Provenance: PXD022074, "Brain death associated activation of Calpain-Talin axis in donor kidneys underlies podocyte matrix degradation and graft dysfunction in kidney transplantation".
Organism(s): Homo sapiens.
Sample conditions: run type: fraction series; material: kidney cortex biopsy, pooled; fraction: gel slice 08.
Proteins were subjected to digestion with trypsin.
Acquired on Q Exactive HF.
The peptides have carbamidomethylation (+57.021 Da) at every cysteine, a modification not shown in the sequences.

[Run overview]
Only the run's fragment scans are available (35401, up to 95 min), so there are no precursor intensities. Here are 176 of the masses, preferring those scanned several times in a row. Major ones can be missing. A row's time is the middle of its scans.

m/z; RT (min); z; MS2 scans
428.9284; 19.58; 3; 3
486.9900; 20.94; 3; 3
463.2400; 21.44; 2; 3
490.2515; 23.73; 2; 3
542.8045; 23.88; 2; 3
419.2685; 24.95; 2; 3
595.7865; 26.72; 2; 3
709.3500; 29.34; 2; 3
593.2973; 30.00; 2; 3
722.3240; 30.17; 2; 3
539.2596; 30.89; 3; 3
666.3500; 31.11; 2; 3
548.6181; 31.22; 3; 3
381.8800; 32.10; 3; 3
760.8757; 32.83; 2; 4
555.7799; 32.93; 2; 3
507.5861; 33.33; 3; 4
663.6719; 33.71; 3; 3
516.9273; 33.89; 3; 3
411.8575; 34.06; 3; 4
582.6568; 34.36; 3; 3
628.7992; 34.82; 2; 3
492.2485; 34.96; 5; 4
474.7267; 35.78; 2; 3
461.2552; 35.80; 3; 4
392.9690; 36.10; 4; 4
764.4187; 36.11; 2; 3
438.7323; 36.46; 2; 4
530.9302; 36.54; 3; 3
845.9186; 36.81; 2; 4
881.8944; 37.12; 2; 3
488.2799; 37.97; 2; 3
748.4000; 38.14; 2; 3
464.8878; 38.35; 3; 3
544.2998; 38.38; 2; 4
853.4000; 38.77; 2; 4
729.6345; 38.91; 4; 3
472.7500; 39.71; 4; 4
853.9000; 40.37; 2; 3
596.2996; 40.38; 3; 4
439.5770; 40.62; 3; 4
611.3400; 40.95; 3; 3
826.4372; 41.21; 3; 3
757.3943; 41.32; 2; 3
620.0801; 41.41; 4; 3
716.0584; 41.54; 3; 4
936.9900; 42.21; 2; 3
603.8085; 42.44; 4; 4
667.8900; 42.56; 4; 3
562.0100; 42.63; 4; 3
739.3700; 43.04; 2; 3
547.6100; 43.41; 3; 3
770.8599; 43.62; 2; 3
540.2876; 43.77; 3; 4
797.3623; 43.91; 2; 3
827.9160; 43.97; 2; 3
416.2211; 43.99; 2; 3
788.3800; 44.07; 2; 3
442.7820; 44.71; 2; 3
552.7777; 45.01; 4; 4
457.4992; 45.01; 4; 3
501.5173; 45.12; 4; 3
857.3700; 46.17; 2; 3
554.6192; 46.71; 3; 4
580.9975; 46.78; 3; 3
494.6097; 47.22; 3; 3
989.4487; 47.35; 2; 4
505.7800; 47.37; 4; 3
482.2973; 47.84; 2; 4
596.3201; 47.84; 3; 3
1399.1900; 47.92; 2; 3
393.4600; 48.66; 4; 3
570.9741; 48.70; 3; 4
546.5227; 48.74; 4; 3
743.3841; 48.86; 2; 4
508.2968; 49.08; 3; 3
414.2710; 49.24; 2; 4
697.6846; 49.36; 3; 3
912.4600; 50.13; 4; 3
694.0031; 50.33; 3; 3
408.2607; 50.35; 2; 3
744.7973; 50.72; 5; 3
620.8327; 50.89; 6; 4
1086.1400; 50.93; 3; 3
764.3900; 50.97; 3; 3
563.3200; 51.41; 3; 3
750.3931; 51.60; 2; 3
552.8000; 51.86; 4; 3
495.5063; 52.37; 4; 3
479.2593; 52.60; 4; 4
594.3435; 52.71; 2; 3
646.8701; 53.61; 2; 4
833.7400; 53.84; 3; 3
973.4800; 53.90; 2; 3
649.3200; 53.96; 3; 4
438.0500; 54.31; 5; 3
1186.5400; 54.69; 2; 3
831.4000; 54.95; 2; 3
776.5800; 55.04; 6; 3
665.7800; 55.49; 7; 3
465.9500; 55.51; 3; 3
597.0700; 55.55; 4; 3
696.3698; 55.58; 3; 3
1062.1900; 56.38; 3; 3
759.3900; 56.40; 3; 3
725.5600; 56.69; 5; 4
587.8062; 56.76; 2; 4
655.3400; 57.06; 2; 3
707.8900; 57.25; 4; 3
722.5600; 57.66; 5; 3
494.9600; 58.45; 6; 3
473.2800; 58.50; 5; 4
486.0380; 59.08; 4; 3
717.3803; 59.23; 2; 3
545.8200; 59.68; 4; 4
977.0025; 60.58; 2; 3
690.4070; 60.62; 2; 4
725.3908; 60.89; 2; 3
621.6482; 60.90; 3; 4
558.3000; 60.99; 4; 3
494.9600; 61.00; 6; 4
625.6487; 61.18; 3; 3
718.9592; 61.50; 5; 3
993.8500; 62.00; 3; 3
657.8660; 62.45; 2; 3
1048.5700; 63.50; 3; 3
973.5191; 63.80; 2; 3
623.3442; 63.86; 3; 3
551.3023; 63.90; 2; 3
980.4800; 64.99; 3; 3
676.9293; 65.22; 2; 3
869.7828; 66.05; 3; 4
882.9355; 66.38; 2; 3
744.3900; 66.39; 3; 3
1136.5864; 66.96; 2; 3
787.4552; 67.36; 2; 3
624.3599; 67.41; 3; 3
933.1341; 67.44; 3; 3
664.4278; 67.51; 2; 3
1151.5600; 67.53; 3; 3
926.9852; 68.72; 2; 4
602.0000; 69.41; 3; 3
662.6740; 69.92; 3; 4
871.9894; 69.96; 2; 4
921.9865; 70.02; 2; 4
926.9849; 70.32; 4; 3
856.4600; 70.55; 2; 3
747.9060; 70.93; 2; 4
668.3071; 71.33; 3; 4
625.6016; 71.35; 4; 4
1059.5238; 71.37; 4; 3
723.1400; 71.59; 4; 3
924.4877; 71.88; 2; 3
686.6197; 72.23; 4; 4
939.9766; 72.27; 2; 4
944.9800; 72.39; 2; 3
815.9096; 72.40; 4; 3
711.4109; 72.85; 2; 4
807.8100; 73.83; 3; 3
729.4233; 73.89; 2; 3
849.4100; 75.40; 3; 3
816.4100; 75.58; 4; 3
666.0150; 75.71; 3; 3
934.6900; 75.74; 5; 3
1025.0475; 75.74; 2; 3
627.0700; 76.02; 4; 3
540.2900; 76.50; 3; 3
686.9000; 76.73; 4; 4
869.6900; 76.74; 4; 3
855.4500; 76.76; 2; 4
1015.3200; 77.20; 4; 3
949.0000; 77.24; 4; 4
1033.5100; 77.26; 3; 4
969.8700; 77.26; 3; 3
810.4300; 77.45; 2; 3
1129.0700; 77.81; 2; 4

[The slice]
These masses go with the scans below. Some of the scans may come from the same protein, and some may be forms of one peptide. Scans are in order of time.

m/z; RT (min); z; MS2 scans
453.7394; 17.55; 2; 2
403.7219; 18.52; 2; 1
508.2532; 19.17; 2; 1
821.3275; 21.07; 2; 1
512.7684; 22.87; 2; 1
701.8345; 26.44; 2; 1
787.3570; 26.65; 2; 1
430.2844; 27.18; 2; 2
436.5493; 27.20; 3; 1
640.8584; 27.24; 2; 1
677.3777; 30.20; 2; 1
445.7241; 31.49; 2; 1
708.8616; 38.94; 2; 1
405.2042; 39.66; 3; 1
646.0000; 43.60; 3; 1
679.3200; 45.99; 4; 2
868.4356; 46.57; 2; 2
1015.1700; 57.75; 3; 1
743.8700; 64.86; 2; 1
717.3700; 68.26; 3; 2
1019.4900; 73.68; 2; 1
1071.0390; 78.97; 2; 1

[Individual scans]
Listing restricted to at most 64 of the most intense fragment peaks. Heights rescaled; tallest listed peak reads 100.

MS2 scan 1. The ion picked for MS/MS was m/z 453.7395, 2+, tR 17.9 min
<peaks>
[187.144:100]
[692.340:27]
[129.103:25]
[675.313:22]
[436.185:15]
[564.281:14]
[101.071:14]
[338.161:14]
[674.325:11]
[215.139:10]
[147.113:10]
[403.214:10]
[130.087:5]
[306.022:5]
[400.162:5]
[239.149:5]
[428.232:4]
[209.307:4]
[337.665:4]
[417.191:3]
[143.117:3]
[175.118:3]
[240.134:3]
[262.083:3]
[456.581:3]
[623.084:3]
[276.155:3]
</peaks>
Interpreted peaks:
mz,ion
101.071,immonium Q
129.103,y1-H2O
130.087,y1-NH3
147.113,y1
187.144,a2
215.139,b2
276.155,y2
337.665,y5-H2O 2+
338.161,y5-NH3 2+
403.214,y6 2+
417.191,internal QKC
436.185,y3
564.281,y4
674.325,y5-H2O
675.313,y5-NH3
692.340,y5
Peptide: TLQKCEK
Assignment confidence: 99%
Close rivals: none found

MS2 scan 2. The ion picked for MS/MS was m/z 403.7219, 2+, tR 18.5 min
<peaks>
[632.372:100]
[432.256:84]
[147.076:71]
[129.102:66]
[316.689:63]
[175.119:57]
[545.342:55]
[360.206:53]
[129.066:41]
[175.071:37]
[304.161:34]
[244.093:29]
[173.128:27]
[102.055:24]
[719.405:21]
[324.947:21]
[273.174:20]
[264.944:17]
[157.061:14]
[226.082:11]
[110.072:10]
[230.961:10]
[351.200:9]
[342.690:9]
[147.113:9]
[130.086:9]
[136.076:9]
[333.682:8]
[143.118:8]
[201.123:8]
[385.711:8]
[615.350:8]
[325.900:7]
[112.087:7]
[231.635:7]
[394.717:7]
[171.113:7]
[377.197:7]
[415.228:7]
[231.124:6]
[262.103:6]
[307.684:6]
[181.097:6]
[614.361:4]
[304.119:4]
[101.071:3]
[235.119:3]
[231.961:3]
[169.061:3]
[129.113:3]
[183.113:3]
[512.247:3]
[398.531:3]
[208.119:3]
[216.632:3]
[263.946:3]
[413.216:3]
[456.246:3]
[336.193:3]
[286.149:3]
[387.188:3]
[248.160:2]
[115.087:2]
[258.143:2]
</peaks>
Interpreted peaks:
mz,ion
102.055,immonium E
112.087,immonium R-NH3
129.113,immonium R
147.076,a2
157.061,b2-H2O
173.128,internal SL-CO
175.071,b2
175.119,y1
183.113,internal SL-H2O
201.123,internal SL
244.093,b3-H2O
258.143,internal KE
262.103,b3
273.174,y4 2+
286.149,y2-H2O
304.161,y2
307.684,y5-H2O 2+
316.689,y5 2+
351.200,y6-H2O 2+
360.206,y6 2+
394.717,prec-H2O 2+
415.228,y3-NH3
432.256,y3
545.342,y4
614.361,y5-H2O
615.350,y5-NH3
632.372,y5
719.405,y6
Peptide: SSSLKER
Assignment confidence: 99%
Close rivals: none found

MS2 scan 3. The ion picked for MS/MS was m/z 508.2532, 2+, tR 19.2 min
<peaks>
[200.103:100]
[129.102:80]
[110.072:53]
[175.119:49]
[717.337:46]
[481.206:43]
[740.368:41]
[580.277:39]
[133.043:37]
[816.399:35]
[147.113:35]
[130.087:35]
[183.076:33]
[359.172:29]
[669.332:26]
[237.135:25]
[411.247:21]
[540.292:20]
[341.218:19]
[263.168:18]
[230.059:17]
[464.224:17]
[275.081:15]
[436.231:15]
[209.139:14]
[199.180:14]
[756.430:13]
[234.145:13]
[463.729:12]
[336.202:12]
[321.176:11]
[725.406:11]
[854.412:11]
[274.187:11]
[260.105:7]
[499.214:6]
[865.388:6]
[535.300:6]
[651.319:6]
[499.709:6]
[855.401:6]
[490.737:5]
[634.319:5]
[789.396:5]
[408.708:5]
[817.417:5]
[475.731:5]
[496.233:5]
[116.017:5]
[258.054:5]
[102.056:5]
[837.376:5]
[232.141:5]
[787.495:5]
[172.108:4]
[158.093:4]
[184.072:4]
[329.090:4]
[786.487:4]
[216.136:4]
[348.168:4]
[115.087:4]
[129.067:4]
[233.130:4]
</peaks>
Interpreted peaks:
mz,ion
110.072,immonium H
129.102,y1-H2O
130.087,y1-NH3
133.043,immonium C(cam)
147.113,y1
172.108,a2
183.076,b2-NH3
200.103,b2
209.139,internal VH-CO
216.136,y2-H2O
234.145,y2
237.135,internal VH
260.105,internal VC
321.176,y3
336.202,internal VHV
348.168,b6 2+
359.172,y6 2+
408.708,y7 2+
436.231,b4
463.729,y8-H2O 2+
464.224,y8-NH3 2+
481.206,y4
496.233,internal VHVC
535.300,b5
580.277,y5
717.337,y6
816.399,y7
Peptide: AQVHVCSSK
Assignment confidence: 99%
Close rivals: none found

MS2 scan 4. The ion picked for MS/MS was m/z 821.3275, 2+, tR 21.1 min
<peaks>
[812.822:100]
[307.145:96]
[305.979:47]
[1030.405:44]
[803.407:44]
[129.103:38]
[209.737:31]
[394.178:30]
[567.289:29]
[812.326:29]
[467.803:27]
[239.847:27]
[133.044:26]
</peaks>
Interpreted peaks:
mz,ion
129.103,y1-H2O
133.044,immonium C(cam)
307.145,y2
394.178,y3
812.326,prec-H2O 2+
812.822,prec-NH3 2+
1030.405,b8
Peptide: ERDEENQEMSSCK
Assignment confidence: 90%
Close rivals: none found

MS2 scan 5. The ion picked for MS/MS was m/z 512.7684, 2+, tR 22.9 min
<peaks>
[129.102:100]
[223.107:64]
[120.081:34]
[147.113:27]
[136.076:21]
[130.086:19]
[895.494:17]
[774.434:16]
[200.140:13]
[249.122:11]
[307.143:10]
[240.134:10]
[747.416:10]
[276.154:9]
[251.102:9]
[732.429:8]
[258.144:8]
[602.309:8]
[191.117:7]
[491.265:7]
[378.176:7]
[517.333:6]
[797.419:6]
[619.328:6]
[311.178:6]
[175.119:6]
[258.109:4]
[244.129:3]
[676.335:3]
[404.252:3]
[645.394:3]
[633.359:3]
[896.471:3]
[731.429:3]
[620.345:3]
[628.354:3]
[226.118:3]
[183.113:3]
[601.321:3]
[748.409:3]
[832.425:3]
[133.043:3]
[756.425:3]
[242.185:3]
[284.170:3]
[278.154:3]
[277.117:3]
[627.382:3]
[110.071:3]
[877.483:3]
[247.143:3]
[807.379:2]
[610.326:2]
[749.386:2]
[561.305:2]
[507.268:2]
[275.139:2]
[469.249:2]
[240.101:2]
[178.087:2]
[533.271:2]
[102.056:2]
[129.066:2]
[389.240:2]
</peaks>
Interpreted peaks:
mz,ion
102.056,immonium E
129.102,y1-H2O
130.086,y1-NH3
136.076,immonium Y
147.113,y1
223.107,a2
251.102,b2
258.144,y2-H2O
276.154,y2
404.252,y3
469.249,y7 2+
517.333,y4
627.382,y5-H2O
628.354,y5-NH3
645.394,y5
749.386,b6
756.425,y6-H2O
774.434,y6
Peptide: SYEQLKEK
Assignment confidence: 99%
Close rivals: none found

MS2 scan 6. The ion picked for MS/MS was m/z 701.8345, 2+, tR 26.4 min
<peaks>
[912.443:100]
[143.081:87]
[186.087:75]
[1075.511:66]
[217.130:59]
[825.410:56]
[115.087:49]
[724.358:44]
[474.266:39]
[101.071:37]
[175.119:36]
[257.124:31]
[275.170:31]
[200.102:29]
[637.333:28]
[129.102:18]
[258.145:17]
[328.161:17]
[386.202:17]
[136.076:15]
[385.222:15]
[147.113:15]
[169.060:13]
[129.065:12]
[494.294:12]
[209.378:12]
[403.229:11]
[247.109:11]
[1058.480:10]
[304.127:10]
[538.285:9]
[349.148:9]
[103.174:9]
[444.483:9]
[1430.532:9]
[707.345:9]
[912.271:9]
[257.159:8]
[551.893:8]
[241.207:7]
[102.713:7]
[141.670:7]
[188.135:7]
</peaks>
Interpreted peaks:
mz,ion
101.071,immonium Q
115.087,a2
129.065,internal AG
129.102,y1-H2O
136.076,immonium Y
143.081,b2
147.113,y1
186.087,internal GQ
200.102,b3
257.124,internal QQ
257.159,y2-H2O
258.145,y2-NH3
275.170,y2
328.161,b4
349.148,internal GQY
385.222,y3-H2O
386.202,y3-NH3
403.229,y3
474.266,y4
637.333,y5
707.345,y6-NH3
724.358,y6
825.410,y7
912.443,y8
1058.480,y9-NH3
1075.511,y9
Peptide: AAGQYSTSYAQQK
Assignment confidence: 99%
Close rivals: none found

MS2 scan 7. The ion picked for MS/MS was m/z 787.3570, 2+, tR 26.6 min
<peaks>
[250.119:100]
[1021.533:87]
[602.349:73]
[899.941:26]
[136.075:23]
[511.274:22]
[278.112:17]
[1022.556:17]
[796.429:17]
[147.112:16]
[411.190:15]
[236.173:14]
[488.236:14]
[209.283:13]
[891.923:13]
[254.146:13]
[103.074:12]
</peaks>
Interpreted peaks:
mz,ion
136.075,immonium Y
147.112,y1
250.119,a2
278.112,b2
511.274,y10 2+
602.349,y6
796.429,y8
1021.533,y10
Peptide: NYCDPQGHPSTGLK
Assignment confidence: 90%
Close rivals: none found

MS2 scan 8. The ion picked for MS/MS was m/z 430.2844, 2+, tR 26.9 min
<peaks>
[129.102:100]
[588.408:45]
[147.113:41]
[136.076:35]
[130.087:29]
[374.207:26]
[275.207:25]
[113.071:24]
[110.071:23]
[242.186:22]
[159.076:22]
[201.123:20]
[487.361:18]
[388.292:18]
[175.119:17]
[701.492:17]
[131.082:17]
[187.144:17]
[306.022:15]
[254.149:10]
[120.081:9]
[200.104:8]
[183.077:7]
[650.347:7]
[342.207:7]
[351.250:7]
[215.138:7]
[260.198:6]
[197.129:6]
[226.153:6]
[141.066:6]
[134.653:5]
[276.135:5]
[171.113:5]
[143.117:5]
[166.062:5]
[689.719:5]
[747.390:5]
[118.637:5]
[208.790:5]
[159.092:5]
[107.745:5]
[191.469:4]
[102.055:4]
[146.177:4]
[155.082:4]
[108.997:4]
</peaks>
Interpreted peaks:
mz,ion
129.102,y1-H2O
130.087,y1-NH3
131.082,a2
141.066,b2-H2O
147.113,y1
159.076,b2
254.149,b3-H2O
275.207,y2
351.250,y6 2+
388.292,y3
487.361,y4
588.408,y5
701.492,y6
Peptide: GTLTVLKK
Assignment confidence: 99%
Close rivals: none found

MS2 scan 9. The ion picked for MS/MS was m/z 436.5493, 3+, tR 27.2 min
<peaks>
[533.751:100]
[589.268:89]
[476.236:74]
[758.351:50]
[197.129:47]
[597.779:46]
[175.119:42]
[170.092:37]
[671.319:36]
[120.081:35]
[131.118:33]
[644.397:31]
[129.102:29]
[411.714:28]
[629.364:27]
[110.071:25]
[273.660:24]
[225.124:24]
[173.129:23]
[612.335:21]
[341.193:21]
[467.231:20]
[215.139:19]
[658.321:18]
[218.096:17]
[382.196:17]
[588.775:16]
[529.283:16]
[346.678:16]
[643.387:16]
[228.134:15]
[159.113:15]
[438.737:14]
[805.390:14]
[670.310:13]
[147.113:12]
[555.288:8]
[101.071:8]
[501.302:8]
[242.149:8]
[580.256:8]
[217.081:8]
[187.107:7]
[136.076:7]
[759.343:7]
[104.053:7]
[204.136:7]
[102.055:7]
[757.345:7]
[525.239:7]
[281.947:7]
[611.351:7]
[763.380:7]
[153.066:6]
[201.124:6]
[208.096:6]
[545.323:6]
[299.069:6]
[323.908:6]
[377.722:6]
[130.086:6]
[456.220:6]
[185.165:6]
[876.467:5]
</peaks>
Interpreted peaks:
mz,ion
101.071,immonium Q
102.055,immonium E
120.081,immonium F
175.119,y1
225.124,b2-NH3
242.149,b2
273.660,y4 2+
411.714,y6 2+
467.231,y7-H2O 2+
476.236,y7 2+
525.239,y8-NH3 2+
529.283,y4-NH3
533.751,y8 2+
588.775,y9-H2O 2+
589.268,y9-NH3 2+
597.779,y9 2+
658.321,y5-NH3
805.390,y6-NH3
Peptide: LQDEFENRTR
Assignment confidence: 99%
Close rivals: none found

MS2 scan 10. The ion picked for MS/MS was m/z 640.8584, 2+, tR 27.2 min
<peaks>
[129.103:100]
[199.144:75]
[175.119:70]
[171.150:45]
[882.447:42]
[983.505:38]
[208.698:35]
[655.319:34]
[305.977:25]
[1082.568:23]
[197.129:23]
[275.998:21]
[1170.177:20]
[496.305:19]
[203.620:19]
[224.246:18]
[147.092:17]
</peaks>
Interpreted peaks:
mz,ion
171.150,a2
175.119,y1
199.144,b2
655.319,y6
882.447,y8
983.505,y9
1082.568,y10
Peptide: VVVTNLNGHTAR
Assignment confidence: 90%
Close rivals: none found

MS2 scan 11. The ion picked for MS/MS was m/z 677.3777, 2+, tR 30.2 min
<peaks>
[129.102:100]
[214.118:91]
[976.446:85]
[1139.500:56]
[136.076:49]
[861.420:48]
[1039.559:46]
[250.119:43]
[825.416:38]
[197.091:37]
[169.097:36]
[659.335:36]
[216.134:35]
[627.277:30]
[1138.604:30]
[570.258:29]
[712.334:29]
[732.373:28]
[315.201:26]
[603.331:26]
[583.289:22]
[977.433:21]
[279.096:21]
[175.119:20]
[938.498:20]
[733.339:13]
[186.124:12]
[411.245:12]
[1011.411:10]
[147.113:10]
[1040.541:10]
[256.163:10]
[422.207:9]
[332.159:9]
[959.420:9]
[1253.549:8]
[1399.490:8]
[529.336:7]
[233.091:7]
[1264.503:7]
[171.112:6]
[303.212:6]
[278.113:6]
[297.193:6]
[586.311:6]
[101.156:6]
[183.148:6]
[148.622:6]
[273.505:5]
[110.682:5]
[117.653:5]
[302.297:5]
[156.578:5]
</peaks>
Interpreted peaks:
mz,ion
175.119,y1
216.134,b2
297.193,b3-H2O
315.201,b3
411.245,y3
529.336,b5
583.289,y5
712.334,y6
825.416,y7
938.498,y8
1039.559,y9
1138.604,y10
Peptide: SKVTLLEGDHVR
Assignment confidence: 99%
Close rivals: none found
Likely co-fragmented peptide: VNYDEENWRK, 2+, precursor 676.82. Ions: y1 147.113, b2 214.118, y2 303.212, y4 603.331, y5 732.373, y6 861.420, y7 976.446, y8 1139.500, y9 1253.549

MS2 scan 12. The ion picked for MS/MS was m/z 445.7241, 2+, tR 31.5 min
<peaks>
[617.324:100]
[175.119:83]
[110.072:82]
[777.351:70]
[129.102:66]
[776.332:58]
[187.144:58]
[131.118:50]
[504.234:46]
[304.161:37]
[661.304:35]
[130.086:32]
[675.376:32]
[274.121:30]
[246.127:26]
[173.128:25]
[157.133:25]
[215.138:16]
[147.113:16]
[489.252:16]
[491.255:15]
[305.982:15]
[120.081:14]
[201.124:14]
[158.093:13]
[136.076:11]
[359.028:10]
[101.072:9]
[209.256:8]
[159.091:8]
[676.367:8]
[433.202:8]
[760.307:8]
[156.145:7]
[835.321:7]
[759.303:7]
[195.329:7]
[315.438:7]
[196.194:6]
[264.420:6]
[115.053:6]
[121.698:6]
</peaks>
Interpreted peaks:
mz,ion
158.093,y1-NH3
175.119,y1
246.127,a2
274.121,b2
304.161,y2
433.202,y3
504.234,y4
617.324,y5
777.351,y6
Peptide: LCLAEER
Assignment confidence: 99%
Close rivals: none found

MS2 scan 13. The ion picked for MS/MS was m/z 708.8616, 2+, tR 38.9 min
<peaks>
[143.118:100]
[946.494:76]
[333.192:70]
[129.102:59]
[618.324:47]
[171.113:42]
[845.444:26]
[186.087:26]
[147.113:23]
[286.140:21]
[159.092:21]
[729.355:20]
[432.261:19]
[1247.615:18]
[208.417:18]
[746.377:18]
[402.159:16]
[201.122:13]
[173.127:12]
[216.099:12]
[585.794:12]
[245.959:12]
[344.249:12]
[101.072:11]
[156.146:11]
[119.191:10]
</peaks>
Interpreted peaks:
mz,ion
101.072,immonium Q
129.102,y1-H2O
143.118,a2
147.113,y1
159.092,immonium W
171.113,b2
173.127,internal TV-CO
186.087,internal GQ
201.122,internal TV
286.140,b3
333.192,y2
402.159,internal DGQT
432.261,y3
618.324,y5
729.355,y6-NH3
746.377,y6
845.444,y7
946.494,y8
Peptide: VADGQTVQGEVWK
Assignment confidence: 99%
Close rivals: none found

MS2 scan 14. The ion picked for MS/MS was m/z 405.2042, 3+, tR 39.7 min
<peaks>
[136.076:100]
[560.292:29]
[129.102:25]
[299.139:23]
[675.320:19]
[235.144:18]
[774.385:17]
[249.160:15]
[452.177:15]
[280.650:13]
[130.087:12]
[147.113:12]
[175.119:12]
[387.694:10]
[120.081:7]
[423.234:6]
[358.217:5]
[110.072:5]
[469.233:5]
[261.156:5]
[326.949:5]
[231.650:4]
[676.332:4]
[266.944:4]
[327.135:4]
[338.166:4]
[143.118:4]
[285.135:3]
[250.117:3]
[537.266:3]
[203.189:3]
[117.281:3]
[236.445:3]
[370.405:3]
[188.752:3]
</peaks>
Interpreted peaks:
mz,ion
110.072,immonium H
120.081,immonium F
136.076,immonium Y
175.119,y1
249.160,a2
280.650,y4 2+
285.135,internal HF
299.139,internal YY-CO
327.135,internal YY
338.166,y5 2+
387.694,y6 2+
423.234,y3
469.233,y7 2+
560.292,y4
675.320,y5
774.385,y6
Peptide: IYYVDHFTR
Assignment confidence: 99%
Close rivals: none found

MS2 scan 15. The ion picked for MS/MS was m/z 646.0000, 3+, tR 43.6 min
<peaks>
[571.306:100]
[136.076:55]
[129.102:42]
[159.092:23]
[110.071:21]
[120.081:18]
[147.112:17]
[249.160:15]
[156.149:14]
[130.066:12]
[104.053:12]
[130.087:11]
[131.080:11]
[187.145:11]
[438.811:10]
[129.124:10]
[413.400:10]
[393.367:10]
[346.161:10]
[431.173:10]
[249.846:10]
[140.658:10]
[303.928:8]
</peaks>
Interpreted peaks: none
Peptide: not identified

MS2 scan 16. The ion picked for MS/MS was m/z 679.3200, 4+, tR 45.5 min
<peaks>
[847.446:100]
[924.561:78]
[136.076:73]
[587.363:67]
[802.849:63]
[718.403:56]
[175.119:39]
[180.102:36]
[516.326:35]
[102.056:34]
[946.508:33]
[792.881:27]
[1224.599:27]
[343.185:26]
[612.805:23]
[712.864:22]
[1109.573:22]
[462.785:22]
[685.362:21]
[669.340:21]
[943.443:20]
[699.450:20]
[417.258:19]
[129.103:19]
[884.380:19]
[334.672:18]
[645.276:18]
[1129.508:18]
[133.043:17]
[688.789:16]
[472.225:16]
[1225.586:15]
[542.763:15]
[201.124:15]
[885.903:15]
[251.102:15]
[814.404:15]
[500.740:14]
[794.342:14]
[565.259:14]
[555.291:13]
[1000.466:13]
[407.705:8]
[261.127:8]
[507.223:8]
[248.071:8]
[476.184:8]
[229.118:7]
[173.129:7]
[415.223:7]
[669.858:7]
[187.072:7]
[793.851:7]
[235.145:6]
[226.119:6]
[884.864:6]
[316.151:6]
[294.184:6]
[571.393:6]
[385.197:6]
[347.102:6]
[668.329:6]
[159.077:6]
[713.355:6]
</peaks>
Interpreted peaks: none
Peptide: not identified

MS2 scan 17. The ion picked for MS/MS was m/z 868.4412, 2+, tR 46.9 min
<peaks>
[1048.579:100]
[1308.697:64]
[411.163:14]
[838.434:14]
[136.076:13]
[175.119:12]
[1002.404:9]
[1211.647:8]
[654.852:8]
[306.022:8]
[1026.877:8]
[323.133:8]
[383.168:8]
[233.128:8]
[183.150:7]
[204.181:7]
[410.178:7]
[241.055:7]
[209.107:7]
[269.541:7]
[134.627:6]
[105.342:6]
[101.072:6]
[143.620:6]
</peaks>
Interpreted peaks:
mz,ion
101.072,a1
136.076,immonium Y
175.119,y1
410.178,b4-H2O
411.163,b4-NH3
654.852,y11 2+
1048.579,y9
1211.647,y10
1308.697,y11
Peptide: QGQNPYPIYTSVNVR
Assignment confidence: 90%
Close rivals: none found

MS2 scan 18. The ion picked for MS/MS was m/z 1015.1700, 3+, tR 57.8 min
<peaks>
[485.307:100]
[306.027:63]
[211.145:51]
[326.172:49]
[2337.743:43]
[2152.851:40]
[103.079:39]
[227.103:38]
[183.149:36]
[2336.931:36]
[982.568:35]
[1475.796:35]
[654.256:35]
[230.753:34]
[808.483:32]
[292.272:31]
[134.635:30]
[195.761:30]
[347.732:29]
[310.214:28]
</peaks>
Interpreted peaks: none
Peptide: no reliable match

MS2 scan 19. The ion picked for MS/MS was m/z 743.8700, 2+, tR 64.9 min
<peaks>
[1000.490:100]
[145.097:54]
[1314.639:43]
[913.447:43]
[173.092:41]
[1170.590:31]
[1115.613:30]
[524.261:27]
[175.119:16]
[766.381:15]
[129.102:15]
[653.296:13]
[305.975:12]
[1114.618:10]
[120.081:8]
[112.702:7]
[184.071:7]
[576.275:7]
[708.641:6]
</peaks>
Interpreted peaks:
mz,ion
120.081,immonium F
145.097,a2
173.092,b2
175.119,y1
524.261,y3
653.296,y4
766.381,y5
913.447,y6
1000.490,y7
1170.590,y9
1314.639,y11
Peptide: TAGSGLSFLEWYR
Assignment confidence: 99%
Close rivals: none found

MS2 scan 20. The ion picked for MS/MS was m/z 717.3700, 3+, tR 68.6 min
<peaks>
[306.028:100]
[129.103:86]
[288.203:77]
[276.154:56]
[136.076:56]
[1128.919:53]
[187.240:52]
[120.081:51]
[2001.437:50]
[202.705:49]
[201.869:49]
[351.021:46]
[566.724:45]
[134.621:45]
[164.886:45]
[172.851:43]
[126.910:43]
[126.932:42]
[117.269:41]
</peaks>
Interpreted peaks: none
Peptide: unknown

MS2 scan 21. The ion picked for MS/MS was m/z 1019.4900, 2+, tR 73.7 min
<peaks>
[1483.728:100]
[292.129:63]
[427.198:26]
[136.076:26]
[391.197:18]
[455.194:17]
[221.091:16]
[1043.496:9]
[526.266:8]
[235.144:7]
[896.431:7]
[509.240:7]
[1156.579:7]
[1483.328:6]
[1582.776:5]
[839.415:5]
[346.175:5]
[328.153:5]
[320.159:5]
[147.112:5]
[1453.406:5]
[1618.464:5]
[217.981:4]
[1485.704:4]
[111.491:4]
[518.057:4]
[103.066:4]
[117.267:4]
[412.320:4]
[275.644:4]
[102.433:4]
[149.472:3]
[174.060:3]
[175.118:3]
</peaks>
Interpreted peaks:
mz,ion
136.076,immonium Y
175.118,y1
221.091,b2
292.129,b3
391.197,internal GAYV
427.198,a4
455.194,b4
839.415,y7
896.431,y8
1043.496,y9
1156.579,y10
1483.728,y13
1582.776,y14
Peptide: YGAYVPTELFGSELFMGR with an M+1 precursor
Assignment confidence: 99%
Close rivals: none found

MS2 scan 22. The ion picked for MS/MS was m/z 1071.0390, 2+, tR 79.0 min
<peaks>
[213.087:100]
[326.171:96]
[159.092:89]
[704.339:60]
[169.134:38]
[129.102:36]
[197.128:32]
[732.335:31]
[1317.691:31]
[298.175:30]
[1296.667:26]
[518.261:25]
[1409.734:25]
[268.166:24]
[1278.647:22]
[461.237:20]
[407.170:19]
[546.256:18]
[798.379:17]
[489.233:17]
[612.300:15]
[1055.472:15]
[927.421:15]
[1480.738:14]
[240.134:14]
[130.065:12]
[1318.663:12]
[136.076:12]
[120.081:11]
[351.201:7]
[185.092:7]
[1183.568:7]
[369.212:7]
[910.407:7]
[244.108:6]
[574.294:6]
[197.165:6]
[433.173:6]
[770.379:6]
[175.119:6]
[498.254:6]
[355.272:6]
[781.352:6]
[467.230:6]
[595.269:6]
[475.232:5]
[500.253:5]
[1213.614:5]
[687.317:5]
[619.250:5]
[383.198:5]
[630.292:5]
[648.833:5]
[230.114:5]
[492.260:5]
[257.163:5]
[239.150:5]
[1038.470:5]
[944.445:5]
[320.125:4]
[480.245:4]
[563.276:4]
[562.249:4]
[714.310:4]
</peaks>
Interpreted peaks: none
Peptide: unknown

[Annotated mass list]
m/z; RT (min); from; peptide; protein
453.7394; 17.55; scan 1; TLQKCEK; HP1BP3
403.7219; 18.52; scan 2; SSSLKER; LIMA1
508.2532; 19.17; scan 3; AQVHVCSSK; PLA2G4F
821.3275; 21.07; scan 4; ERDEENQEMSSCK; NBN
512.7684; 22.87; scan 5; SYEQLKEK; ITCH (or a close relative)
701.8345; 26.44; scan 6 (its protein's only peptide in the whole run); AAGQYSTSYAQQK; OPA1 (or a close relative) (rests on one peptide)
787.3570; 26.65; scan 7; NYCDPQGHPSTGLK; NBN
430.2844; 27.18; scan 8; GTLTVLKK; LIMA1
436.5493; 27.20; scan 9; LQDEFENRTR; EIF4G2
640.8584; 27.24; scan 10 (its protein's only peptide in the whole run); VVVTNLNGHTAR; ELP2 (rests on one peptide)
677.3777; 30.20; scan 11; SKVTLLEGDHVR; CSDE1
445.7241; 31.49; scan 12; LCLAEER; TARS3
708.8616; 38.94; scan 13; VADGQTVQGEVWK; TARS3
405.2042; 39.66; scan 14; IYYVDHFTR; ITCH
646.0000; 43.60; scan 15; no label; -
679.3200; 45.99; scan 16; no label; -
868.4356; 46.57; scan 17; QGQNPYPIYTSVNVR; PLA2G4F
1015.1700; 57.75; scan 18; no label; -
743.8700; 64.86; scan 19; TAGSGLSFLEWYR; PLA2G4F
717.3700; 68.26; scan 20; no label; -
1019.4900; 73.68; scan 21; YGAYVPTELFGSELFMGR with an M+1 precursor; PLA2G4F
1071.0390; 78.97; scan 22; no label; -

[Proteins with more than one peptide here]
- Scans 2 and 8: 2 peptides of LIM domain and actin-binding protein 1 (LIMA1, Q9UHB6). These scans cover residues 67-74 and 581-587 of its 759 residues.
- Scans 3, 17, 19 and 21: 4 peptides of Cytosolic phospholipase A2 zeta (PLA2G4F, Q68DD2). These scans cover residues 422-430, 488-502, 526-543 and 575-587 of its 849 residues.
- Scans 4 and 7: 2 peptides of Nibrin (NBN, O60934). These scans cover residues 321-334 and 467-479 of its 754 residues.
- Scans 5 and 14: 2 peptides of E3 ubiquitin-protein ligase Itchy homolog (ITCH, Q96J02). These scans cover residues 374-382 and 882-889 of its 903 residues. 1 of the peptides could also come from a close relative.
- Scans 12 and 13: 2 peptides of Threonine--tRNA ligase 2, cytoplasmic (TARS3, A2RTX5). These scans cover residues 73-79 and 166-178 of its 802 residues.